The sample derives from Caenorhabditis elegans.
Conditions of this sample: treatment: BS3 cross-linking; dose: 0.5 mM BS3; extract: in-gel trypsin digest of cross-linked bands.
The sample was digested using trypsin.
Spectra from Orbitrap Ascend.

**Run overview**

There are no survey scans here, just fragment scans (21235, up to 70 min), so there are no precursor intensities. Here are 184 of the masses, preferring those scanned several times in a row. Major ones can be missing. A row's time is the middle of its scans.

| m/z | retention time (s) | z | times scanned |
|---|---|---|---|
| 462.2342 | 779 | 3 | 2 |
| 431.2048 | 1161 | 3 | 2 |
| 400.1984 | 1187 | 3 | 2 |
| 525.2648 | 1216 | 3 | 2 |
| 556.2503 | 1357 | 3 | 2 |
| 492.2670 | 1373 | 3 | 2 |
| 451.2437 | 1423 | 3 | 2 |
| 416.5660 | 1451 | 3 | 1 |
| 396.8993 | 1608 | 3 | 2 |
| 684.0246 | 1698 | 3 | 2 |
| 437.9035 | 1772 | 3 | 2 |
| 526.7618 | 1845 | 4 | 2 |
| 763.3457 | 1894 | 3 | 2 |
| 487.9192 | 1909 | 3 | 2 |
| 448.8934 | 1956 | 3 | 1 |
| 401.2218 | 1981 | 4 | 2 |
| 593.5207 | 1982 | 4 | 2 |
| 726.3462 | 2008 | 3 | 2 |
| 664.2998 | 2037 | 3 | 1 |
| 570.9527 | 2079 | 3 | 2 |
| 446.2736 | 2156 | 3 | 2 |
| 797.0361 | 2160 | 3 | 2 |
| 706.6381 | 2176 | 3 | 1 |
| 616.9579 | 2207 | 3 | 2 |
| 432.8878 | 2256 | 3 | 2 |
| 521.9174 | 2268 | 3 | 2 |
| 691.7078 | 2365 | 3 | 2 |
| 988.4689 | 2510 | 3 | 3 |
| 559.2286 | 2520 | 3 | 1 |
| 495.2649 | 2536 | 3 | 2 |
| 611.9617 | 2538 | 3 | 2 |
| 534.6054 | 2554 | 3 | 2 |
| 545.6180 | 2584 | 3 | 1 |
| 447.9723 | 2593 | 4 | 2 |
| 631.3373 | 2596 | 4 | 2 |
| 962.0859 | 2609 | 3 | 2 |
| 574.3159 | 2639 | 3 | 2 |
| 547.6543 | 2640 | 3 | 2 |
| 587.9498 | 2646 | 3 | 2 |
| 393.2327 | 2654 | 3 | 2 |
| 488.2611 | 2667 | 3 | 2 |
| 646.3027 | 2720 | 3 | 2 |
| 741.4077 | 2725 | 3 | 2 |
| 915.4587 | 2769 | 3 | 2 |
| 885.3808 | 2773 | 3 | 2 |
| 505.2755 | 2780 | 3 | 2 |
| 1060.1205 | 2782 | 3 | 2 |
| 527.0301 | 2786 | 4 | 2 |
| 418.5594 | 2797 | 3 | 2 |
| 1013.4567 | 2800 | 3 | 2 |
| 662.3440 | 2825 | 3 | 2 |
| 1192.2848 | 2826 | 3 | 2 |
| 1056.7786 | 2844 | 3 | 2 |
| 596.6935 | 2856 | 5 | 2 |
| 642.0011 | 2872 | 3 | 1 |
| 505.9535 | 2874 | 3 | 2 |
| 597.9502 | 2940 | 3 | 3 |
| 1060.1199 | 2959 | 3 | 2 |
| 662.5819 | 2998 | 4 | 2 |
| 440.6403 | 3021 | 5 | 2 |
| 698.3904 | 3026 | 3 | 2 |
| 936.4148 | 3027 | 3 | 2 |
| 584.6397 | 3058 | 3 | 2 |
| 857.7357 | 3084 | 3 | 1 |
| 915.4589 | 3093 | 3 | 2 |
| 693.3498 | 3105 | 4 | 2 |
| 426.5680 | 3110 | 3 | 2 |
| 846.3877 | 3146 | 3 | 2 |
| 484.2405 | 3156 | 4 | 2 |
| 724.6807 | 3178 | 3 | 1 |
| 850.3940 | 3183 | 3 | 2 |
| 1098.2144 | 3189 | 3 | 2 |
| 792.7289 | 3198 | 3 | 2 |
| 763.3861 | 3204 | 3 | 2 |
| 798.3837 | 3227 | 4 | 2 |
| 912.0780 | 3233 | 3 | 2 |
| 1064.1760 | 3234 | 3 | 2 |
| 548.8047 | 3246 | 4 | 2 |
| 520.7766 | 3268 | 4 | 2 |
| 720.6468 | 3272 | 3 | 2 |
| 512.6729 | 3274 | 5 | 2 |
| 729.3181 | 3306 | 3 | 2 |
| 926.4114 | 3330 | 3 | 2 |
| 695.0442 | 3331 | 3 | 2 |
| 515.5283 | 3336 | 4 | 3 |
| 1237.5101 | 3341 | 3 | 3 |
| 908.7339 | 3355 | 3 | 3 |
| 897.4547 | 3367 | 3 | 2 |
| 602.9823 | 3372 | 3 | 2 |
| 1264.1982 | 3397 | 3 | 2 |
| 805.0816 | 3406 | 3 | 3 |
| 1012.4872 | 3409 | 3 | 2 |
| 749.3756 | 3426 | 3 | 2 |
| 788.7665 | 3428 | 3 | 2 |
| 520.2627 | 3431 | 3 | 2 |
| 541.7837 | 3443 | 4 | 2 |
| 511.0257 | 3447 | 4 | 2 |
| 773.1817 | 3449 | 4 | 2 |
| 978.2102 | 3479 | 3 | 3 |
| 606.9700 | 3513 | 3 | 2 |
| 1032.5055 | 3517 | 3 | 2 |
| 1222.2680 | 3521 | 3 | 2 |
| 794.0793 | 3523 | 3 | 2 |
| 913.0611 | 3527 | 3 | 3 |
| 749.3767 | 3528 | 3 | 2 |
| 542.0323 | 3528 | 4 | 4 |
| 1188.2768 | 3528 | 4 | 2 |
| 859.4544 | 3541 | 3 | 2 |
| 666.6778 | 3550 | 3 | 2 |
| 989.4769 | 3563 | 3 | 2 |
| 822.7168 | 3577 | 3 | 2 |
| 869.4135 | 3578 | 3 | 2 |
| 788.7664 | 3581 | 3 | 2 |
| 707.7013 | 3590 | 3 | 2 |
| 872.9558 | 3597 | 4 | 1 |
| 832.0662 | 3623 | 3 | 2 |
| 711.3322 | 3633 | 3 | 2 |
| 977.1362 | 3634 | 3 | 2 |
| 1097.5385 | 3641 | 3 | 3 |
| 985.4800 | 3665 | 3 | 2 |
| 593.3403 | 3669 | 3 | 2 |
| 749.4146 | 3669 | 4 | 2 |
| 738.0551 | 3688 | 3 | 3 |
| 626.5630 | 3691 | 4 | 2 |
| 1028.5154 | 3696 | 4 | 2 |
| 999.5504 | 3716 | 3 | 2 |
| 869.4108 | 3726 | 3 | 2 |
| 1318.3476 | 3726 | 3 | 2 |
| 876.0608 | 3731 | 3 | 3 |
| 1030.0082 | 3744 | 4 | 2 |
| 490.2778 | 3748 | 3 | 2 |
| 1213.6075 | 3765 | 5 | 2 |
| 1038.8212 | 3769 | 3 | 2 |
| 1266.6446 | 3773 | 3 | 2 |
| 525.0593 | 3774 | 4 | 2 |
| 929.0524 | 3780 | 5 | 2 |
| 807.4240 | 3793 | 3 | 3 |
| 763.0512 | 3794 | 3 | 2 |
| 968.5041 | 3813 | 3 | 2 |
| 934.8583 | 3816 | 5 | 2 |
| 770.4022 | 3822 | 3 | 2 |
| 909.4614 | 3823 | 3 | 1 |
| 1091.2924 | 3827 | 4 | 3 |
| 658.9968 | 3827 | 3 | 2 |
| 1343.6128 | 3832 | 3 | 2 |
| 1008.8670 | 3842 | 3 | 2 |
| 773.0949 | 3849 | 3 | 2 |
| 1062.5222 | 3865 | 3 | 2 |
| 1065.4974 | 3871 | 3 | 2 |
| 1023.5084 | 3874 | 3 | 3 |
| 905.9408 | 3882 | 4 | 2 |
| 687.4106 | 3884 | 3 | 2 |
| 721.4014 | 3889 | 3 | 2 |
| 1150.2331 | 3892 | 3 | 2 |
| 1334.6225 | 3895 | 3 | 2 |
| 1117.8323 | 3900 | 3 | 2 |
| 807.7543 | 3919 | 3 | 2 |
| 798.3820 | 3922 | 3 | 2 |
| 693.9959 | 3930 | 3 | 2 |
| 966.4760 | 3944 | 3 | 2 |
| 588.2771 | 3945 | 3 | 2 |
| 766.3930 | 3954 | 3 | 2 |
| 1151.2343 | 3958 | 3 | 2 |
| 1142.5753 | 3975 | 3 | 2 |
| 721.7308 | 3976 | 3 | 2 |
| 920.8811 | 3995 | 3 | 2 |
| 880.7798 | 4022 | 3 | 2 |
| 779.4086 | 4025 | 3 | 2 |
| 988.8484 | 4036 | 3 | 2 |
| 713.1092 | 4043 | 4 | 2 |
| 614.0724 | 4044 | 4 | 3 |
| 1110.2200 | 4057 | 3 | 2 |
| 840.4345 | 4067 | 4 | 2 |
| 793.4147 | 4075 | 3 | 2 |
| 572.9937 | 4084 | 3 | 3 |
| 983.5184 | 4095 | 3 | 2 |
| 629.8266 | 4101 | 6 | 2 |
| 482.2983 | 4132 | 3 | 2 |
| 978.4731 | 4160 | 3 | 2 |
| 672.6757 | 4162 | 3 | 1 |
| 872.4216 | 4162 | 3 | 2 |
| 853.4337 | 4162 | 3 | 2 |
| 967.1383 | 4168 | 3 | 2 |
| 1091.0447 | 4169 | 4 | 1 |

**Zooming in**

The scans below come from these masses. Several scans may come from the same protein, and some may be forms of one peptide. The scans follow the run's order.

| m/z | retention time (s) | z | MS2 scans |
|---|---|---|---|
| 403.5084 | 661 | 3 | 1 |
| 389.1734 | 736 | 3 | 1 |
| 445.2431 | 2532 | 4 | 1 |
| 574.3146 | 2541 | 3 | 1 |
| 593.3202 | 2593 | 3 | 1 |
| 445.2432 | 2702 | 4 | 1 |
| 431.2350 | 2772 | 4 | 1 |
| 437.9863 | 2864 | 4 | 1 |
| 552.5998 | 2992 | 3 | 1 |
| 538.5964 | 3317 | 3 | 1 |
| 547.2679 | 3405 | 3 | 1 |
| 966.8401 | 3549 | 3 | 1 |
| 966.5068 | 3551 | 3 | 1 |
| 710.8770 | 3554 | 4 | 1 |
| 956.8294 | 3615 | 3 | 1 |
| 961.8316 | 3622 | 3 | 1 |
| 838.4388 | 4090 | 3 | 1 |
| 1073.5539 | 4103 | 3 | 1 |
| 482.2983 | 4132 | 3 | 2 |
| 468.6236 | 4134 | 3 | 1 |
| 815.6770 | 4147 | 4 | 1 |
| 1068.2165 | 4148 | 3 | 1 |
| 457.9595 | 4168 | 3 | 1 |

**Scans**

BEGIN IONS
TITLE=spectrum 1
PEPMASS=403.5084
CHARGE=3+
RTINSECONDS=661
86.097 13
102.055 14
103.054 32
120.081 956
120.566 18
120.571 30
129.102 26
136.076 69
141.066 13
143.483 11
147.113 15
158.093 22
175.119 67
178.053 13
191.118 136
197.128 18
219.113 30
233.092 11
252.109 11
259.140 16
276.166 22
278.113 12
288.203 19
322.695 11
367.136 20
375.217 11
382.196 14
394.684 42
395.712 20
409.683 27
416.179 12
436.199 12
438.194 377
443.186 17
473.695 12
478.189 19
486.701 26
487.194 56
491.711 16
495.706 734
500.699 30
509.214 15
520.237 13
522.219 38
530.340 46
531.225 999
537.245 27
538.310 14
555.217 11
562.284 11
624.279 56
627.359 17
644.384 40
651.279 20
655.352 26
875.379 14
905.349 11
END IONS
Matched peaks:
y1	175.119
y2	276.166
y3	436.199
y4	537.245
y5	624.279
y6++	409.683
y7	875.379
y7++	438.194
y8++	495.706
y9++	531.225
b2	219.113
y1-NH3	158.093
y2-NH3	259.140
y8-H2O++	486.701
y8-NH3++	487.194
y9-H2O++	522.219
a2	191.118
internal-GH(cam)	252.109
internal-DGH(cam)	367.136
imm F	120.081
Proposed peptide: FADGH(cam)STC(cam)TR 90%
Source protein: Mitotic chromosome and X-chromosome-associated protein mix-1 (mix-1, Q09591)

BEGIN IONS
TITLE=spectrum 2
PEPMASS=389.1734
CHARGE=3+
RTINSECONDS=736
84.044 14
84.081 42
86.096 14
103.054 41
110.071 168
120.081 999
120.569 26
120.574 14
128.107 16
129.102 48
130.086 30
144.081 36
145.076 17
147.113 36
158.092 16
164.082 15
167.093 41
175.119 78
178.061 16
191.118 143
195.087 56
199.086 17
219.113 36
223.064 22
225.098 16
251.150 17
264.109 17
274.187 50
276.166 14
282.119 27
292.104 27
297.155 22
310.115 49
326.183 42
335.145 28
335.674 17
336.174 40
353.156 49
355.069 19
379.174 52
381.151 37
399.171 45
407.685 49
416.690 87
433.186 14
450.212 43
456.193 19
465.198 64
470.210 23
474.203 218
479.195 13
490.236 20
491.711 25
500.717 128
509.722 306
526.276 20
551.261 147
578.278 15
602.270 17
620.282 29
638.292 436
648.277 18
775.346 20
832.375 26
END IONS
Compared with scan 1, the neutral mass is about 43.00 Da lighter. The peaks in common include that scan's b2, y1 and y2. Shifted by that mass, divided by the ion's charge: scan 1's y7 to 832.375, y7++ to 416.690, y8++ to 474.203, y9++ to 509.722.
Matched peaks:
y1	175.119
y2	276.166
y3	450.212
y4	551.261
y5	638.292
y6	775.346
y7	832.375
y7++	416.690
y8++	474.203
y9++	509.722
b2	219.113
y1-NH3	158.092
y3-NH3	433.186
y5-H2O	620.282
y6-H2O++	379.174
y7-H2O++	407.685
y8-H2O++	465.198
y9-H2O++	500.717
a2	191.118
internal-GH-CO	167.093
internal-GH	195.087
internal-HS	225.098
internal-GHS-H2O	264.109
internal-GHS	282.119
internal-DGH	310.115
internal-ADGH	381.151
imm H	110.071
imm F	120.081
Proposed peptide: FADGHSTC(pam)TR 90%
Source protein: Mitotic chromosome and X-chromosome-associated protein mix-1 (mix-1, Q09591)

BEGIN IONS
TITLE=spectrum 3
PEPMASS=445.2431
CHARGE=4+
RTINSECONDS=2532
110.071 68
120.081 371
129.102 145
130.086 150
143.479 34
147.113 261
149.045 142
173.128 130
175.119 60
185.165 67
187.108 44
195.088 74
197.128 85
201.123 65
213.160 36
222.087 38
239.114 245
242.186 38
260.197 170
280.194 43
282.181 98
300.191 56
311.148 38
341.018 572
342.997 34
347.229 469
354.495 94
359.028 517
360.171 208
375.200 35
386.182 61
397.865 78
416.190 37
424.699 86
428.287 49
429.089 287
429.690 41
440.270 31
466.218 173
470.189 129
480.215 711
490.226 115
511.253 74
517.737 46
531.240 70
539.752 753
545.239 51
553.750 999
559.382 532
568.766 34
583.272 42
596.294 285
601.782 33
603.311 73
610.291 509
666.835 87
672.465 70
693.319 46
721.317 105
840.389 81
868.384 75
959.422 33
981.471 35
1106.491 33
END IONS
Matched peaks:
y1	147.113
y2	260.197
y3	347.229
y5	559.382
y5++	280.194
y6	672.465
b2	239.114
b3	386.182
b6++	416.190
b7	959.422
b7++	480.215
b8	1106.491
b8++	553.750
b9++	610.291
b10++	666.835
y1-H2O	129.102
y1-NH3	130.086
y2-H2O	242.186
y4-H2O	428.287
b8-NH3++	545.239
b9-NH3++	601.782
internal-SL-CO	173.128
internal-IV-CO	185.165
internal-VS	187.108
internal-SL	201.123
internal-IV	213.160
internal-IVS-H2O	282.181
internal-IVS	300.191
imm H	110.071
imm F	120.081
Proposed peptide: THFHH(cam)NQFIIVSLK 35% / THFH(cam)HNQFIIVSLK 35% / another sequence or form 30%
These differ only in where the modification sits.
Source protein: Mitotic chromosome and X-chromosome-associated protein mix-1 (mix-1, Q09591), if the peptide is right

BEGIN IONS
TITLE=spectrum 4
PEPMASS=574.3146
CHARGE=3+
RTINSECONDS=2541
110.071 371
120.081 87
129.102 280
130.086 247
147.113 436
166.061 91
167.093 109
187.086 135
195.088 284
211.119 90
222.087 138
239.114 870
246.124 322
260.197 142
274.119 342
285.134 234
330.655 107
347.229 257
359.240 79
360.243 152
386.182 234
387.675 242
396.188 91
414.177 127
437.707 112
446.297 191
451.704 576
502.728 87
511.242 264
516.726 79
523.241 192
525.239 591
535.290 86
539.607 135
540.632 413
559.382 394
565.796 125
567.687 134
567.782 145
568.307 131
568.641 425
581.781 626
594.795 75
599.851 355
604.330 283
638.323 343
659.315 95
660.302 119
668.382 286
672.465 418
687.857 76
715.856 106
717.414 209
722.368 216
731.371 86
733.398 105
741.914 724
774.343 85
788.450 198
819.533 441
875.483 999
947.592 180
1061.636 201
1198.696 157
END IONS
Matched peaks:
y1	147.113
y2	260.197
y3	347.229
y4	446.297
y5	559.382
y6	672.465
y7	819.533
y8	947.592
y9	1061.636
y10	1198.696
y10++	599.851
y11++	668.382
y12++	741.914
y13+++	540.632
b2	239.114
b3	386.182
b4	523.241
b5	660.302
b5++	330.655
b6	774.343
b6++	387.675
b7++	451.704
b8++	525.239
b9++	581.781
b10++	638.323
b11++	687.857
b12++	731.371
y1-H2O	129.102
y1-NH3	130.086
y12-NH3++	733.398
b8-NH3++	516.726
b12-H2O++	722.368
a2	211.119
prec-H2O+++	568.307
prec-NH3+++	568.641
internal-HF	285.134
imm H	110.071
imm F	120.081
Proposed peptide: THFHHNQFIIVSLK 99%
Source protein: Mitotic chromosome and X-chromosome-associated protein mix-1 (mix-1, Q09591)

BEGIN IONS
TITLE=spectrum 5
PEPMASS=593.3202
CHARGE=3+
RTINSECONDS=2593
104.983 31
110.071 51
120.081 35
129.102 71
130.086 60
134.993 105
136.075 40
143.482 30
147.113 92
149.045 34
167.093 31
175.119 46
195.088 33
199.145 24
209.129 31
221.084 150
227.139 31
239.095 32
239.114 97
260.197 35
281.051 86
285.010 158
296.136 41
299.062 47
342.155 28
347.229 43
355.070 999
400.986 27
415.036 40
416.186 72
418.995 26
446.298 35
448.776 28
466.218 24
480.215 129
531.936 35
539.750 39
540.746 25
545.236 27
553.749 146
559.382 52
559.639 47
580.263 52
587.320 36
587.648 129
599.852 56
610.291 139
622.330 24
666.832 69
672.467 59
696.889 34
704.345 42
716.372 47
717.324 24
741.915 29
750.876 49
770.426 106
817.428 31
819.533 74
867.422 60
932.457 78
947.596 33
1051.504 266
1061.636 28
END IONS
Against scan 4, this peptide measures about 57.02 Da heavier. Recurring here: that scan's y3, y4, y5, y6, y7, y8, y9 and y10++. Shifted by that mass, divided by the ion's charge: scan 4's b4 to 580.263, b5 to 717.324, b6++ to 416.186, b7++ to 480.215, b8++ to 553.749.
Matched peaks:
y1	147.113
y2	260.197
y3	347.229
y4	446.298
y5	559.382
y6	672.467
y7	819.533
y8	947.596
y9	1061.636
y10++	599.852
y11++	696.889
y12++	770.426
y13+++	559.639
b2	239.114
b4	580.263
b5	717.324
b6++	416.186
b7++	480.215
b8++	553.749
b9++	610.291
b10++	666.832
b11++	716.372
y1-H2O	129.102
y1-NH3	130.086
b8-NH3++	545.236
b12-H2O++	750.876
prec-H2O+++	587.320
prec-NH3+++	587.648
imm H	110.071
imm F	120.081
Proposed peptide: THFH(cam)HNQFIIVSLK 65% / TH(cam)FHHNQFIIVSLK 5% / another sequence or form 30%
These differ only in where the modification sits.
Source protein: Mitotic chromosome and X-chromosome-associated protein mix-1 (mix-1, Q09591), if the peptide is right

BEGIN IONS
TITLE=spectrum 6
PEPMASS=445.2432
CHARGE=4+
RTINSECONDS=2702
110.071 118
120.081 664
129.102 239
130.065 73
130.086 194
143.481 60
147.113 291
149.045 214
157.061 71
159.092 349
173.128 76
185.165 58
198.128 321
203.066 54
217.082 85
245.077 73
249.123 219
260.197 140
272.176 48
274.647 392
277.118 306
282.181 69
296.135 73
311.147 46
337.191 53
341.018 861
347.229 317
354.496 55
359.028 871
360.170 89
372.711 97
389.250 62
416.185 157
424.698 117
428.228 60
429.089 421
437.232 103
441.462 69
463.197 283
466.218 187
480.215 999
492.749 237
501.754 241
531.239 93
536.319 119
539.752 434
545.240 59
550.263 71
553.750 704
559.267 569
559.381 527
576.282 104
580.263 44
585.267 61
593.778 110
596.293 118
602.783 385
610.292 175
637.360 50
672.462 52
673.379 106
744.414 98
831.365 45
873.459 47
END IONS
Against scan 4, this peptide measures about 57.02 Da heavier. Shared peaks include that scan's y1, y2, y3, y5 and y6. Moved by the same mass, divided by the ion's charge: scan 4's b2 to 296.135, b4 to 580.263, b6 to 831.365, b6++ to 416.185, b7++ to 480.215.
Matched peaks:
y1	147.113
y2	260.197
y3	347.229
y5	559.381
y6	672.462
b2	296.135
b4	580.263
b6	831.365
b6++	416.185
b7++	480.215
b8++	553.750
b9++	610.292
y1-H2O	129.102
y1-NH3	130.086
b8-NH3++	545.240
imm H	110.071
imm F	120.081
Proposed peptide: (cam)-THFHHNQFIIVSLK 50% / TH(cam)FHHNQFIIVSLK 20% / another sequence or form 30%
These differ only in where the modification sits.
Source protein: Mitotic chromosome and X-chromosome-associated protein mix-1 (mix-1, Q09591), if the peptide is right

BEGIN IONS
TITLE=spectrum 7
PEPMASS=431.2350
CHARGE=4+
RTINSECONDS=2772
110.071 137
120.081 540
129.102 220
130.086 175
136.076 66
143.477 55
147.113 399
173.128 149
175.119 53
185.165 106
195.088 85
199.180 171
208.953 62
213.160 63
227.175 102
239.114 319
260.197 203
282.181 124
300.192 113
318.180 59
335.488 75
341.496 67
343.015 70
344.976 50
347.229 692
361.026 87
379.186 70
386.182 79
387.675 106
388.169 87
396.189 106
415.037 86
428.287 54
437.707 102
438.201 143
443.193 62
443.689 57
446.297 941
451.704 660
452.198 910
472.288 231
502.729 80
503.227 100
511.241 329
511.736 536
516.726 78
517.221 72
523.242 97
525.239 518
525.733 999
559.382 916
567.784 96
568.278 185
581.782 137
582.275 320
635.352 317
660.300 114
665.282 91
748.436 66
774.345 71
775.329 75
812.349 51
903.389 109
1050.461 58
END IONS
Matched peaks:
y1	147.113
y2	260.197
y3	347.229
y4	446.297
y5	559.382
b2	239.114
b3	386.182
b4	523.242
b5	660.300
b6	775.329
b6++	388.169
b7	903.389
b7++	452.198
b8	1050.461
b8++	525.733
b9++	582.275
y1-H2O	129.102
y1-NH3	130.086
y4-H2O	428.287
b7-H2O++	443.193
b8-H2O++	516.726
b8-NH3++	517.221
internal-IV-CO	185.165
internal-II-CO	199.180
internal-IV	213.160
internal-II	227.175
internal-IVS-H2O	282.181
internal-IVS	300.192
imm H	110.071
imm F	120.081
Proposed peptide: THFHHN(deam)QFIIVSLK 50% / THFHHNQ(deam)FIIVSLK 35% / THFHHNQFIIVSLK at M+1 15%
Source protein: Mitotic chromosome and X-chromosome-associated protein mix-1 (mix-1, Q09591)

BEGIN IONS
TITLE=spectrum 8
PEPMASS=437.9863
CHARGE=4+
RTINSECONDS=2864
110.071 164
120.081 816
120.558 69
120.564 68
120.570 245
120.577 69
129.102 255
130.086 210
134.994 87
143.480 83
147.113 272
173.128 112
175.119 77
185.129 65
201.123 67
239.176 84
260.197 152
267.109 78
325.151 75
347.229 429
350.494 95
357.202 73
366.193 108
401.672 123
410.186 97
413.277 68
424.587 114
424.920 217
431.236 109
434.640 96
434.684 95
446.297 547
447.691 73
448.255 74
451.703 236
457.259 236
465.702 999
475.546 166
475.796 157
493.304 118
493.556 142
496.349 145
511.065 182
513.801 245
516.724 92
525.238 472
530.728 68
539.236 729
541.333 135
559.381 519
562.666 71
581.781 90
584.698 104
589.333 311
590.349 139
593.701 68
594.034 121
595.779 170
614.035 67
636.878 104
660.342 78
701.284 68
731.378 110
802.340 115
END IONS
Relative to scan 4, the neutral mass is about 27.99 Da heavier. Shared peaks include scan 4's y1, y2, y3, y4 and y5. Moved by the same mass, divided by the ion's charge: scan 4's b2 to 267.109, b6 to 802.340, b6++ to 401.672, b7++ to 465.702, b8++ to 539.236.
Matched peaks:
y1	147.113
y2	260.197
y3	347.229
y4	446.297
y5	559.381
b2	267.109
b6	802.340
b6++	401.672
b7++	465.702
b8++	539.236
b9++	595.779
y1-H2O	129.102
y1-NH3	130.086
b8-NH3++	530.728
internal-SL-CO	173.128
internal-SL	201.123
internal-IIVS	413.277
imm H	110.071
imm F	120.081
Proposed peptide: (fo)-THFHHNQFIIVSLK 50% / T(fo)HFHHNQFIIVSLK 35% / another sequence or form 15%
These differ only in where the modification sits.
Source protein: Mitotic chromosome and X-chromosome-associated protein mix-1 (mix-1, Q09591)

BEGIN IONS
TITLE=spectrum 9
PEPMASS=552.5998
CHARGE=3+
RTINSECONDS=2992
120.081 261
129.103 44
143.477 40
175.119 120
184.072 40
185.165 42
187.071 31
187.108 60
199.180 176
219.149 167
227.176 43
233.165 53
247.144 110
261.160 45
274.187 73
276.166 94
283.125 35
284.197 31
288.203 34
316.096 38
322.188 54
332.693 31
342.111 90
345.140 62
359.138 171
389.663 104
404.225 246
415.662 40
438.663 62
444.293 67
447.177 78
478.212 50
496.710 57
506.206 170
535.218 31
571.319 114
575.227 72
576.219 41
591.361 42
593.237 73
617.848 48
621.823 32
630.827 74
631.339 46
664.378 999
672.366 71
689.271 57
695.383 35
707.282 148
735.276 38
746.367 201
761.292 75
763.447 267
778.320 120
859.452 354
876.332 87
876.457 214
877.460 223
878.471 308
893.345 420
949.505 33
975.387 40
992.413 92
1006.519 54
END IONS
Matched peaks:
y1	175.119
y2	276.166
y3	404.225
y5	664.378
y5++	332.693
y6	763.447
y7	878.471
y8	949.505
b3	359.138
b4	506.206
b5	593.237
b6	707.282
b7	778.320
b8	893.345
b9	992.413
b3-NH3	342.111
b5-H2O	575.227
b6-H2O	689.271
b7-NH3	761.292
b9-NH3	975.387
a4	478.212
internal-AD	187.071
internal-LF-CO	233.165
internal-LF	261.160
imm F	120.081
Proposed peptide: (+26)-QGM(ox)FSNADVLFQTR 90%
Source protein: Mitotic chromosome and X-chromosome-associated protein mix-1 (mix-1, Q09591)

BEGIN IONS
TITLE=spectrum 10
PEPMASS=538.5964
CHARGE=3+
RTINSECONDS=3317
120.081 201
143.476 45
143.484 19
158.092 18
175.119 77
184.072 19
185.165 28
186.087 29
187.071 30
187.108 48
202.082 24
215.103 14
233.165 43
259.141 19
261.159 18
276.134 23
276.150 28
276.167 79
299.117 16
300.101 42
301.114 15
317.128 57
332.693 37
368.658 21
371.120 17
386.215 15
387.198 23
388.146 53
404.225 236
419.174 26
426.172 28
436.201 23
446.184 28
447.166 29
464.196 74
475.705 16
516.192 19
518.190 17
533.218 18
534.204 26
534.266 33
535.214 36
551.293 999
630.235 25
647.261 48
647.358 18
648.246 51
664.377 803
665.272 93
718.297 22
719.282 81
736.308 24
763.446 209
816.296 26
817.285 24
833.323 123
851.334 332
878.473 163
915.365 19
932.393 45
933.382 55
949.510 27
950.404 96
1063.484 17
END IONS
Against scan 9, the neutral mass is about 42.01 Da lighter. Shared peaks include that scan's y1, y2, y3, y5, y5++, y6, y7 and y8. Shifted by that mass: that scan's b3 to 317.128, b4 to 464.196, b6 to 665.272, b7 to 736.308, b8 to 851.334.
Matched peaks:
y1	175.119
y2	276.167
y3	404.225
y4	551.293
y4++	276.150
y5	664.377
y5++	332.693
y6	763.446
y7	878.473
y8	949.510
b2	186.087
b3	317.128
b4	464.196
b6	665.272
b7	736.308
b8	851.334
b9	950.404
b10	1063.484
y2-NH3	259.141
y3-H2O	386.215
y3-NH3	387.198
y4-NH3	534.266
b3-H2O	299.117
b3-NH3	300.101
b4-H2O	446.184
b4-NH3	447.166
b5-H2O	533.218
b5-NH3	534.204
b6-H2O	647.261
b6-NH3	648.246
b7-H2O	718.297
b7-NH3	719.282
b8-H2O	833.323
b9-H2O	932.393
b9-NH3	933.382
a2	158.092
a4	436.201
internal-SN-H2O	184.072
internal-AD	187.071
internal-DV-CO	187.108
internal-SN	202.082
internal-DV	215.103
internal-LF-CO	233.165
internal-LF	261.159
internal-FQ	276.134
internal-NAD	301.114
internal-SNAD	388.146
imm F	120.081
Proposed peptide: QGMFSNADVLFQTR 99%
Source protein: Mitotic chromosome and X-chromosome-associated protein mix-1 (mix-1, Q09591)

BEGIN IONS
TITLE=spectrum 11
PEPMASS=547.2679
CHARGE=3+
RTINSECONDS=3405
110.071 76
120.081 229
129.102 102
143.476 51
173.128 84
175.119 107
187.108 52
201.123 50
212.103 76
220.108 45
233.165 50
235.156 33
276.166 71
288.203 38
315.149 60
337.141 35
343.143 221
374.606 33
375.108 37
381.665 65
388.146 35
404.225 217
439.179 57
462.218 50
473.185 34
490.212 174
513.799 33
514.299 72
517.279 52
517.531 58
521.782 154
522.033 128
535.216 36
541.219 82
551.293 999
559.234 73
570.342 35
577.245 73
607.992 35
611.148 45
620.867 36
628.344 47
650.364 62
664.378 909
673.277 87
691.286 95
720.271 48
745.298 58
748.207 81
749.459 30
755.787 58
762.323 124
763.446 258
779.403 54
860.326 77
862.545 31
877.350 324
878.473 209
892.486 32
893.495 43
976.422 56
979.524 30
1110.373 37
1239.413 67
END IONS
Compared with scan 9, this peptide measures about 16.00 Da lighter. Recurring here: scan 9's y1, y2, y3, y5, y6 and y7. Moved by the same mass: scan 9's b3 to 343.143, b4 to 490.212, b5 to 577.245, b6 to 691.286, b7 to 762.323.
Matched peaks:
y1	175.119
y2	276.166
y3	404.225
y4	551.293
y5	664.378
y6	763.446
y7	878.473
b2	212.103
b3	343.143
b4	490.212
b5	577.245
b6	691.286
b7	762.323
b8	877.350
b9	976.422
b4-NH3	473.185
b5-H2O	559.234
b6-H2O	673.277
b7-NH3	745.298
b8-NH3	860.326
a3	315.149
a4	462.218
internal-SNAD	388.146
imm F	120.081
Proposed peptide: (+26)-QGMFSNADVLFQTR 90%
Source protein: Mitotic chromosome and X-chromosome-associated protein mix-1 (mix-1, Q09591)

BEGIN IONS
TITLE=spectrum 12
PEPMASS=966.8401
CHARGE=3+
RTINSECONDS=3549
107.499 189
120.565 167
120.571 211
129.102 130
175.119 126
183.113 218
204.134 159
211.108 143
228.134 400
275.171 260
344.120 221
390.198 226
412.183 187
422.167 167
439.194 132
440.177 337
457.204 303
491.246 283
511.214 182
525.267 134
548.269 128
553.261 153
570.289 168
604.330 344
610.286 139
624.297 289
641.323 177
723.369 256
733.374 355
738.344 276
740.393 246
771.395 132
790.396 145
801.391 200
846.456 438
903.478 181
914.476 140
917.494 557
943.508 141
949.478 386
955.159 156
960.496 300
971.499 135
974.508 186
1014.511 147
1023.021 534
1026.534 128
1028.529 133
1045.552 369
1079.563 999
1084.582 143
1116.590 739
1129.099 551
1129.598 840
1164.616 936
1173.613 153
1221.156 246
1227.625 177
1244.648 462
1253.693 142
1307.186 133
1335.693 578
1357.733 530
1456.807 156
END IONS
Matched peaks:
y2	204.134
y3	275.171
y4	390.198
y5	491.246
y6	604.330
y7	733.374
y8	846.456
y9	917.494
y10	1045.552
y11	1116.590
y12	1244.648
y13	1357.733
y14	1456.807
y20++	1129.598
b2	228.134
b5	457.204
b6	570.289
b7	641.323
b8	740.393
y1-H2O	129.102
y10-NH3	1028.529
y12-NH3	1227.625
y18-H2O++	1014.511
b2-NH3	211.108
b5-H2O	439.194
b5-NH3	440.177
b6-NH3	553.261
b7-NH3	624.297
b8-NH3	723.369
internal-NGGD	344.120
Proposed peptide: LNGGDIAVLC(cam)QDK(cm)VLQAQALELTDAGK 35% / another sequence or form 65%
Source protein: Mitotic chromosome and X-chromosome-associated protein mix-1 (mix-1, Q09591), if the peptide is right

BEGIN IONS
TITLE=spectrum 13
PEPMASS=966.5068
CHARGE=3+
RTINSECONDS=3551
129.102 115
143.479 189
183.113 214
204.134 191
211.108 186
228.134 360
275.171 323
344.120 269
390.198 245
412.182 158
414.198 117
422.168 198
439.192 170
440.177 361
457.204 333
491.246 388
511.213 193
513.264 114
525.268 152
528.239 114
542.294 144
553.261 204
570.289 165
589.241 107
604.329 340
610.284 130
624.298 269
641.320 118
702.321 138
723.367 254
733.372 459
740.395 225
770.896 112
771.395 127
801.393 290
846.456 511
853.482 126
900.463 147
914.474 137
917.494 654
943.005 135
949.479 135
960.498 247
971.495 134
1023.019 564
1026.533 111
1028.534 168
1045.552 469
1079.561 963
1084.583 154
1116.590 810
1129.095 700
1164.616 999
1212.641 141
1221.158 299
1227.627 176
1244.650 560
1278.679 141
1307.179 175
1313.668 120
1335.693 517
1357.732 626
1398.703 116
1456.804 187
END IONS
Matched peaks:
y2	204.134
y3	275.171
y4	390.198
y5	491.246
y6	604.329
y7	733.372
y8	846.456
y9	917.494
y10	1045.552
y11	1116.590
y12	1244.650
y13	1357.732
y14	1456.804
y17++	943.005
y18++	1023.019
y19++	1079.561
y20++	1129.095
y21++	1164.616
y22++	1221.158
y23++	1278.679
y24++	1307.179
y25++	1335.693
b2	228.134
b5	457.204
b6	570.289
b7	641.320
b8	740.395
b9	853.482
b14++	770.896
b19++	1026.533
y1-H2O	129.102
y9-NH3	900.463
y10-NH3	1028.534
y12-NH3	1227.627
y22-NH3++	1212.641
b2-NH3	211.108
b5-H2O	439.192
b5-NH3	440.177
b6-NH3	553.261
b7-NH3	624.298
b8-NH3	723.367
a6	542.294
prec-H2O+++	960.498
internal-NGGD	344.120
internal-C(cam)QDK(cam)	589.241
b14++ M+1	771.395
Proposed peptide: LNGGDIAVLC(cam)QDK(cam)VLQAQALELTDAGK 50% / LNGGDIAVLC(cam)QD(cam)KVLQAQALELTDAGK 20% / another sequence or form 30%
These differ only in where the modification sits.
Source protein: Mitotic chromosome and X-chromosome-associated protein mix-1 (mix-1, Q09591), if the peptide is right

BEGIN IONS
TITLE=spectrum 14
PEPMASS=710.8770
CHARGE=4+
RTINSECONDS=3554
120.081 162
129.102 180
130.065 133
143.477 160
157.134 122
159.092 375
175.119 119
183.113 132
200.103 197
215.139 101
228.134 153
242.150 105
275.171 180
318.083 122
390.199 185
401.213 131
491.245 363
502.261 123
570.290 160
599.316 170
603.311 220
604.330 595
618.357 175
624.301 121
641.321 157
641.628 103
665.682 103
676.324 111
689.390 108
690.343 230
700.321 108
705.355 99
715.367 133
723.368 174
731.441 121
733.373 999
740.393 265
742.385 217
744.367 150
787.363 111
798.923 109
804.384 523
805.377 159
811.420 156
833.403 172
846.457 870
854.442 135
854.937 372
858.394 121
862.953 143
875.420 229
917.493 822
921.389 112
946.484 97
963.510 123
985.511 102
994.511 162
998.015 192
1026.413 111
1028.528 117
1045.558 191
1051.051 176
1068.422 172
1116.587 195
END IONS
Matched peaks:
y3	275.171
y4	390.199
y5	491.245
y6	604.330
y7	733.373
y8	846.457
y9	917.493
y10	1045.558
y11	1116.587
y18++	994.511
y19++	1051.051
b2	228.134
b6	570.290
b7	641.321
b8	740.393
b14++	742.385
b15++	798.923
b16++	862.953
b19++	998.015
y1-H2O	129.102
y7-H2O	715.367
y10-NH3	1028.528
y18-H2O++	985.511
b7-NH3	624.301
b8-NH3	723.368
b16-NH3++	854.442
internal-QA	200.103
internal-LT	215.139
internal-LQ	242.150
Proposed peptide: LNGGDIAVLC(cam)QDKVLQAQALELTDAGK 99%
Source protein: Mitotic chromosome and X-chromosome-associated protein mix-1 (mix-1, Q09591)

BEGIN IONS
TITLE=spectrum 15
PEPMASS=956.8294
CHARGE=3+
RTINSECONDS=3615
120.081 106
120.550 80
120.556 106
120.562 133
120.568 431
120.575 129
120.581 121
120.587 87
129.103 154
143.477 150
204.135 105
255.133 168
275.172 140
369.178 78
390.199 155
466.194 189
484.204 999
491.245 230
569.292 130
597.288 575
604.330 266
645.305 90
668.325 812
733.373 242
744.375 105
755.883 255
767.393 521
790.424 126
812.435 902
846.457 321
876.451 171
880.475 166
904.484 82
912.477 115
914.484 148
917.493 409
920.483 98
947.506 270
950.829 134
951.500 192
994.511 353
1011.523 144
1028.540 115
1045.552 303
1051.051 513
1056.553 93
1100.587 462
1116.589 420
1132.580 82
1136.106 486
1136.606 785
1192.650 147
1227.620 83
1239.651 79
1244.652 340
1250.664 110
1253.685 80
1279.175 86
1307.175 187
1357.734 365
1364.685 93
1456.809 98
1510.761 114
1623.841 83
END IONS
Matched peaks: none
Proposed peptide: unidentified

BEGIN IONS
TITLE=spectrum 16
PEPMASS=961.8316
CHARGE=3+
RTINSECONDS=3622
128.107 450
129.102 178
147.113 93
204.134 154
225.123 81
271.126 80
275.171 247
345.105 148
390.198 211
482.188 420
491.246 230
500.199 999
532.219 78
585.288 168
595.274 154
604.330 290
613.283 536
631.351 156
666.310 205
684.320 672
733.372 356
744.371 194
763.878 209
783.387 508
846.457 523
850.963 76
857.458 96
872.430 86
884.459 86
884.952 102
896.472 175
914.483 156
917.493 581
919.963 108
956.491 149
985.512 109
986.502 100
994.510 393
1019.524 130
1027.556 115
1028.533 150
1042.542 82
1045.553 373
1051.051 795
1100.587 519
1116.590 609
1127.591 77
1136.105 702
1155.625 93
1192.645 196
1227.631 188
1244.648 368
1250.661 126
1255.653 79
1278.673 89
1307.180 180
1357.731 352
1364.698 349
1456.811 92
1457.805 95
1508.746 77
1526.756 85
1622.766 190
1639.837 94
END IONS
Matched peaks:
y1	147.113
y2	204.134
y3	275.171
y4	390.198
y5	491.246
y6	604.330
y7	733.372
y8	846.457
y9	917.493
y10	1045.553
y11	1116.590
y12	1244.648
y13	1357.731
y14	1456.811
y18++	994.510
y19++	1051.051
y20++	1100.587
y21++	1136.105
y22++	1192.645
y24++	1278.673
y25++	1307.180
b14	1526.756
b14++	763.878
b15	1639.837
b16++	884.459
b19++	1019.524
y10-NH3	1028.533
y12-NH3	1227.631
y18-H2O++	985.512
y19-NH3++	1042.542
y21-NH3++	1127.591
b14-H2O	1508.746
a1	129.102
internal-C(cam)QDK	532.219
y14 M+1	1457.805
Proposed peptide: (carb)-LNGGDIAVLC(cam)QDKVLQAQALELTDAGK 30% / another sequence or form 70%
Source protein: Mitotic chromosome and X-chromosome-associated protein mix-1 (mix-1, Q09591), if the peptide is right

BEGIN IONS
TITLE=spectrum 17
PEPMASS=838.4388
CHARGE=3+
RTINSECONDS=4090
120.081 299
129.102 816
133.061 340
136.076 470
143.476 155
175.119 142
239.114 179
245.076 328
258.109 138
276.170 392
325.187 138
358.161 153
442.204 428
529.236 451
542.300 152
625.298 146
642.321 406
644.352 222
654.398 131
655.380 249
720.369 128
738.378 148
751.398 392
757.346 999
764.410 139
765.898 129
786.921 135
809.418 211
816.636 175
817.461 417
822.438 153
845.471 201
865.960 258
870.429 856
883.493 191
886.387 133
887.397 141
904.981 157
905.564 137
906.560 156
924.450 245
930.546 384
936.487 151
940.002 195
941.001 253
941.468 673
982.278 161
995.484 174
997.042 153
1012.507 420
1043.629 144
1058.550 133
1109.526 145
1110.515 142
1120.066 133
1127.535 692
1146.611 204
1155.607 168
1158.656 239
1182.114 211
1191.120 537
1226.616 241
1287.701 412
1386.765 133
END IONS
Matched peaks:
y1	133.061
y4	442.204
y5	529.236
y6	642.321
y7	757.346
y8	870.429
y9	941.468
y10	1012.507
y11	1127.535
b2	276.170
b6	654.398
b7	817.461
b8	930.546
b9	1043.629
b10	1158.656
b11	1287.701
b11++	644.352
b12	1386.765
b13++	751.398
b14++	786.921
b15++	822.438
b17++	936.487
b21++	1155.607
b22++	1191.120
y6-NH3	625.298
y9-NH3	924.450
y10-NH3	995.484
y11-H2O	1109.526
y11-NH3	1110.515
b21-H2O++	1146.611
b22-H2O++	1182.114
internal-HT	239.114
internal-DE	245.076
internal-DAA	258.109
internal-LDE	358.161
internal-PAPLY	542.300
internal-PAPLYI	655.380
imm F	120.081
imm Y	136.076
Proposed peptide: FKPAPLYILDEVDAALDLSHTAN 98%
Source protein: Mitotic chromosome and X-chromosome-associated protein mix-1 (mix-1, Q09591)

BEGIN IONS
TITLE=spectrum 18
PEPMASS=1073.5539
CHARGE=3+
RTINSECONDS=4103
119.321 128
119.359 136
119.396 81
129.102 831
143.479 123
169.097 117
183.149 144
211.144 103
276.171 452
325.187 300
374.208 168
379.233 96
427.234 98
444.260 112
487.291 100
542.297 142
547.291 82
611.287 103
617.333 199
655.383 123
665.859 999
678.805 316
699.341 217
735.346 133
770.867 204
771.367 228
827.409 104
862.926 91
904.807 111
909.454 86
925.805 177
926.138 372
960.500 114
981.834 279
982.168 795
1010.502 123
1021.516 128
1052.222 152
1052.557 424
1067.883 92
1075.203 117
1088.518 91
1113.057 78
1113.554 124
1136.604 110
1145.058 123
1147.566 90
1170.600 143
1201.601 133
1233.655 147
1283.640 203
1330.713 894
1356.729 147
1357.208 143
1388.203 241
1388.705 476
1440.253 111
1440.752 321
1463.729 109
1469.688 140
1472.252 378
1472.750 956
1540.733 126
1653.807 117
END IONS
Matched peaks:
y5	611.287
y8	909.454
y9	1010.502
y10	1147.566
y20++	1088.518
y21++	1145.058
y22++	1201.601
y25++	1388.203
y27++	1472.252
y27+++	981.834
b2	276.171
b4	444.260
y1-H2O	129.102
y5-CH4SO	547.291
y11-CH4SO	1170.600
y21-CH4SO++	1113.057
y27-CH4SO++	1440.253
y27-NH3++	1463.729
b4-NH3	427.234
prec-CH4SO+++	1052.222
prec-NH3+++	1067.883
y27+++ M+1	982.168
prec-CH4SO+++ M+1	1052.557
y21-CH4SO++ M+1	1113.554
y25++ M+1	1388.705
y27-CH4SO++ M+1	1440.752
y27++ M+1	1472.750
Proposed peptide: FKPAPLYILDEVDAALDLSHTANIGM(ox)M(ox)IK 90%
Source protein: Mitotic chromosome and X-chromosome-associated protein mix-1 (mix-1, Q09591)

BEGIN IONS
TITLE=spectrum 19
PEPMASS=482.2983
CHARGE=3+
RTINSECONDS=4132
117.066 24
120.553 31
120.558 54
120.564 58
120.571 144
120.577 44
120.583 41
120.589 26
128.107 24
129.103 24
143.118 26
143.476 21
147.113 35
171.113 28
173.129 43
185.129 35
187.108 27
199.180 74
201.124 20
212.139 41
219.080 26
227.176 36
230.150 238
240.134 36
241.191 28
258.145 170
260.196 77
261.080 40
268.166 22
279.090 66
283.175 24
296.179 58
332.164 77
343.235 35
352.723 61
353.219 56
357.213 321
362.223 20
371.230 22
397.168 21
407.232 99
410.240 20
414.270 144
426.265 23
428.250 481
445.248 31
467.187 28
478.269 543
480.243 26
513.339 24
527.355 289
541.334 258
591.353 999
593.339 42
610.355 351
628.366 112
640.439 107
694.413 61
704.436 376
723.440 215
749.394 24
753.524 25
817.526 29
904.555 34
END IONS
Matched peaks:
y1	147.113
y2	260.196
y3	407.232
y4	478.269
y5	591.353
y5++	296.179
y6	704.436
y6++	352.723
y7	817.526
y8	904.555
b2	258.145
b3	357.213
b4	428.250
b5	541.334
b6	628.366
y1-H2O	129.103
y3-CH4SO	343.235
y4-CH4SO	414.270
y5-CH4SO	527.355
y6-CH4SO	640.439
y7-CH4SO	753.524
b2-H2O	240.134
b4-H2O	410.240
b6-H2O	610.355
b7-H2O	723.440
a1	117.066
a2	230.150
a5	513.339
internal-VA-CO	143.118
internal-VA	171.113
internal-LS-CO	173.129
internal-AL	185.129
internal-LI-CO	199.180
internal-LS	201.124
internal-AM(ox)	219.080
internal-LI	227.176
internal-LAM(ox)	332.164
internal-VALS	371.230
internal-ILAM(ox)	445.248
Proposed peptide: (cam)-SLVALSLILAM(ox)LK 75% / another sequence or form 25%
Source protein: Mitotic chromosome and X-chromosome-associated protein mix-1 (mix-1, Q09591), if the peptide is right

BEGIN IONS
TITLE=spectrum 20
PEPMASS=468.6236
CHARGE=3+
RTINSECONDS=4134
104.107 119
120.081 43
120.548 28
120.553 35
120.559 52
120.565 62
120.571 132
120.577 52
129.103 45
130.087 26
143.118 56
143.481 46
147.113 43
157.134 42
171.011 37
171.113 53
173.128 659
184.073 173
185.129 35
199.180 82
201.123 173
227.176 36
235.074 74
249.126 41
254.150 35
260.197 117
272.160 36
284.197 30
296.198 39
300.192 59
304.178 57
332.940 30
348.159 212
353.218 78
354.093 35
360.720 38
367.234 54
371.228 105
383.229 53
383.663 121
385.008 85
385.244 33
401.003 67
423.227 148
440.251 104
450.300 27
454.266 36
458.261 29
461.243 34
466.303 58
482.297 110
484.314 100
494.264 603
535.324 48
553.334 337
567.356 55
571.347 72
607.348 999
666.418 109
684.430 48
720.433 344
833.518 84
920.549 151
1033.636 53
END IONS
Matched peaks:
y1	147.113
y2	260.197
y3	423.227
y4	494.264
y5	607.348
y5++	304.178
y6	720.433
y6++	360.720
y7	833.518
y8	920.549
y9	1033.636
b2	201.123
b3	300.192
b4	371.228
b5	484.314
b6	571.347
b7	684.430
y1-H2O	129.103
y1-NH3	130.087
b4-H2O	353.218
b5-H2O	466.303
b6-H2O	553.334
b7-H2O	666.418
a2	173.128
internal-VA-CO	143.118
internal-AL-CO	157.134
internal-VA	171.113
internal-AL	185.129
internal-LI-CO	199.180
internal-LI	227.176
internal-AM(diox)	235.074
internal-ALS-H2O	254.150
internal-ALS	272.160
internal-LVA	284.197
internal-LAM(diox)	348.159
internal-ALSL	385.244
internal-ILAM(diox)	461.243
Proposed peptide: SLVALSLILAM(diox)LK 90%
Source protein: Mitotic chromosome and X-chromosome-associated protein mix-1 (mix-1, Q09591)

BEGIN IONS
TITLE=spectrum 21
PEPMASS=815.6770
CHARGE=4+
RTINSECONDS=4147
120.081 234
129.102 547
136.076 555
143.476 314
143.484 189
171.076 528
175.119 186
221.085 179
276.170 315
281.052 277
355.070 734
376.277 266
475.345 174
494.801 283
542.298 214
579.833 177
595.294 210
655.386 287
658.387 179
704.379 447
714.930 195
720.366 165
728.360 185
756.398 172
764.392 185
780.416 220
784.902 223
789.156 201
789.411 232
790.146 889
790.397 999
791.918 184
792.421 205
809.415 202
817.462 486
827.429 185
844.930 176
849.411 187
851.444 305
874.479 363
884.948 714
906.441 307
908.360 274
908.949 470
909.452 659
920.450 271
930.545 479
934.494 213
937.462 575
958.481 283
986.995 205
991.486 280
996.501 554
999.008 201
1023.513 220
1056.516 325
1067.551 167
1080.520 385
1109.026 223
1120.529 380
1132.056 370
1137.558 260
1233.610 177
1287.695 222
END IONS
Matched peaks:
y5	595.294
y16++	851.444
y17++	937.462
y18++	986.995
y20++	1109.026
b2	276.170
b7	817.462
b8	930.545
b10++	579.833
b11	1287.695
y1-H2O	129.102
imm F	120.081
imm Y	136.076
Proposed peptide: FKPAPLYILDEVD(cam)AALDLSHTANIGM(ox)MIK 15% / FKPAPLYILDEVDAALDLSH(cam)TANIGM(ox)MIK 10% / another sequence or form 75%
These differ only in where the modification sits.
Source protein: Mitotic chromosome and X-chromosome-associated protein mix-1 (mix-1, Q09591), if the peptide is right

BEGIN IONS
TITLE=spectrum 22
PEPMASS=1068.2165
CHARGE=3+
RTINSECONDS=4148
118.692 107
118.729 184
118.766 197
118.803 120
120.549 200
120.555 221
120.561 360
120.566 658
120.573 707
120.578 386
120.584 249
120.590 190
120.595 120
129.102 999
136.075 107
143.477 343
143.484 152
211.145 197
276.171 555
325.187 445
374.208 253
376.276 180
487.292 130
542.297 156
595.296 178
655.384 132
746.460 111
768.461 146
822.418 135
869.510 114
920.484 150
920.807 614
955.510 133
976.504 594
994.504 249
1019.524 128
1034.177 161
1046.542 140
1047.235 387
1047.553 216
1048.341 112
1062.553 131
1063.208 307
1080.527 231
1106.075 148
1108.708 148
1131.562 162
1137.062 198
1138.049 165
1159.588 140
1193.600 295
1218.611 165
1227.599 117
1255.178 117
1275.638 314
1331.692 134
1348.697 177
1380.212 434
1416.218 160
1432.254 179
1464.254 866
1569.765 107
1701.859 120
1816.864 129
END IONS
Matched peaks:
y5	595.296
y7	822.418
y9	994.504
y10	1131.562
y11	1218.611
y12	1331.692
y16	1701.859
y17	1816.864
y20++	1080.527
y21++	1137.062
y22++	1193.600
y25++	1380.212
y27++	1464.254
b2	276.171
y1-H2O	129.102
y9-H2O	976.504
y27-CH4SO++	1432.254
prec-NH3+++	1062.553
internal-PLY	374.208
internal-PLYI	487.292
internal-PAPLY	542.297
internal-PAPLYI	655.384
imm Y	136.075
Proposed peptide: FKPAPLYILDEVDAALDLSHTANIGMM(ox)IK 45% / FKPAPLYILDEVDAALDLSHTANIGM(ox)MIK 45%
These differ only in where the modification sits.
Source protein: Mitotic chromosome and X-chromosome-associated protein mix-1 (mix-1, Q09591)

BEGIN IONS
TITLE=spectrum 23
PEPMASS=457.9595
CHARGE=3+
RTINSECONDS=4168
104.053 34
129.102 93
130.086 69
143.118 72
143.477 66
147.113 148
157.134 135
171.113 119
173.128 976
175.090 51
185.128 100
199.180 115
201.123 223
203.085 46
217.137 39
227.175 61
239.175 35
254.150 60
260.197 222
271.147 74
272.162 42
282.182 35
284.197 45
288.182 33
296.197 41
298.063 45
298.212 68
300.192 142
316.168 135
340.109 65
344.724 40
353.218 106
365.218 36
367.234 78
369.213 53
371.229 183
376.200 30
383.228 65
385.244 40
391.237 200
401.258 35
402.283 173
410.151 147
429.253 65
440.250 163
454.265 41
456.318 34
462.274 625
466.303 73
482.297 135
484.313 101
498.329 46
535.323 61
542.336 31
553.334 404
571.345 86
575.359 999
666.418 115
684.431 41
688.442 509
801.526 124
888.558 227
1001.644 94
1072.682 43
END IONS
Compared with scan 20, the neutral mass is about 31.99 Da lighter. Shared peaks include scan 20's b2, b3, b4, b5, b6, b7, y1 and y2. Shifted by that mass, divided by the ion's charge: scan 20's y3 to 391.237, y4 to 462.274, y5 to 575.359, y5++ to 288.182, y6 to 688.442.
Matched peaks:
y1	147.113
y2	260.197
y3	391.237
y4	462.274
y5	575.359
y5++	288.182
y6	688.442
y6++	344.724
y7	801.526
y8	888.558
y9	1001.644
y10	1072.682
b2	201.123
b3	300.192
b4	371.229
b5	484.313
b6	571.345
b7	684.431
y1-H2O	129.102
y1-NH3	130.086
b3-H2O	282.182
b4-H2O	353.218
b5-H2O	466.303
b6-H2O	553.334
b7-H2O	666.418
a2	173.128
a5	456.318
internal-VA-CO	143.118
internal-AL-CO	157.134
internal-VA	171.113
internal-AM-CO	175.090
internal-AL	185.128
internal-LI-CO	199.180
internal-AM	203.085
internal-LI	227.175
internal-ALS-H2O	254.150
internal-ALS	272.162
internal-LVA	284.197
internal-ILA	298.212
internal-LAM	316.168
internal-ALSL	385.244
internal-ILAM	429.253
imm M	104.053
Proposed peptide: SLVALSLILAMLK 99%
Source protein: Mitotic chromosome and X-chromosome-associated protein mix-1 (mix-1, Q09591)

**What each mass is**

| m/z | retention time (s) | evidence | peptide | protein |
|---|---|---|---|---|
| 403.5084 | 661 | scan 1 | FADGH(cam)STC(cam)TR | mix-1 |
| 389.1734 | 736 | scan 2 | FADGHSTC(pam)TR | mix-1 |
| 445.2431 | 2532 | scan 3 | THFHH(cam)NQFIIVSLK (only a guess) | mix-1, if the peptide is right |
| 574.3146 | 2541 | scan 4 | THFHHNQFIIVSLK | mix-1 |
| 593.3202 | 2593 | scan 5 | THFH(cam)HNQFIIVSLK (uncertain) | mix-1, if the peptide is right |
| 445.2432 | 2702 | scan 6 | (cam)-THFHHNQFIIVSLK (uncertain) | mix-1, if the peptide is right |
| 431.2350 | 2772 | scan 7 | THFHHN(deam)QFIIVSLK (modification uncertain) | mix-1 |
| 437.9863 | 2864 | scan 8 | (fo)-THFHHNQFIIVSLK (site uncertain) | mix-1 |
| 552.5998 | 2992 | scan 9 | (+26)-QGM(ox)FSNADVLFQTR | mix-1 |
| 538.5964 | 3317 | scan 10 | QGMFSNADVLFQTR | mix-1 |
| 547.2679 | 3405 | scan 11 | (+26)-QGMFSNADVLFQTR | mix-1 |
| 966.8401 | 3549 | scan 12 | LNGGDIAVLC(cam)QDK(cm)VLQAQALELTDAGK (only a guess) | mix-1, if the peptide is right |
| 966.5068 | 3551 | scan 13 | LNGGDIAVLC(cam)QDK(cam)VLQAQALELTDAGK (uncertain) | mix-1, if the peptide is right |
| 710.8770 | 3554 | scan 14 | LNGGDIAVLC(cam)QDKVLQAQALELTDAGK | mix-1 |
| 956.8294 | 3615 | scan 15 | unassigned | - |
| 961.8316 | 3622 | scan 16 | (carb)-LNGGDIAVLC(cam)QDKVLQAQALELTDAGK (only a guess) | mix-1, if the peptide is right |
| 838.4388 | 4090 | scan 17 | FKPAPLYILDEVDAALDLSHTAN | mix-1 |
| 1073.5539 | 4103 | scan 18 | FKPAPLYILDEVDAALDLSHTANIGM(ox)M(ox)IK | mix-1 |
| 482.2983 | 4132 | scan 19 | (cam)-SLVALSLILAM(ox)LK (uncertain) | mix-1, if the peptide is right |
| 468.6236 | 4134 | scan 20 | SLVALSLILAM(diox)LK | mix-1 |
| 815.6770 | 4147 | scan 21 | FKPAPLYILDEVD(cam)AALDLSHTANIGM(ox)MIK (only a guess) | mix-1, if the peptide is right |
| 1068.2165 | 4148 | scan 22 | FKPAPLYILDEVDAALDLSHTANIGMM(ox)IK (site uncertain) | mix-1 |
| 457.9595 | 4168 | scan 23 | SLVALSLILAMLK | mix-1 |

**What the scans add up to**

- Scans 1, 2, 4, 7, 8, 9, 10, 11, 14, 17, 18, 20, 22 and 23: 7 peptides of Mitotic chromosome and X-chromosome-associated protein mix-1 (mix-1, Q09591). These scans cover residues 1106-1212 of its 1244 residues. Scans 3, 5, 6, 12, 13, 16, 19 and 21 may belong here too.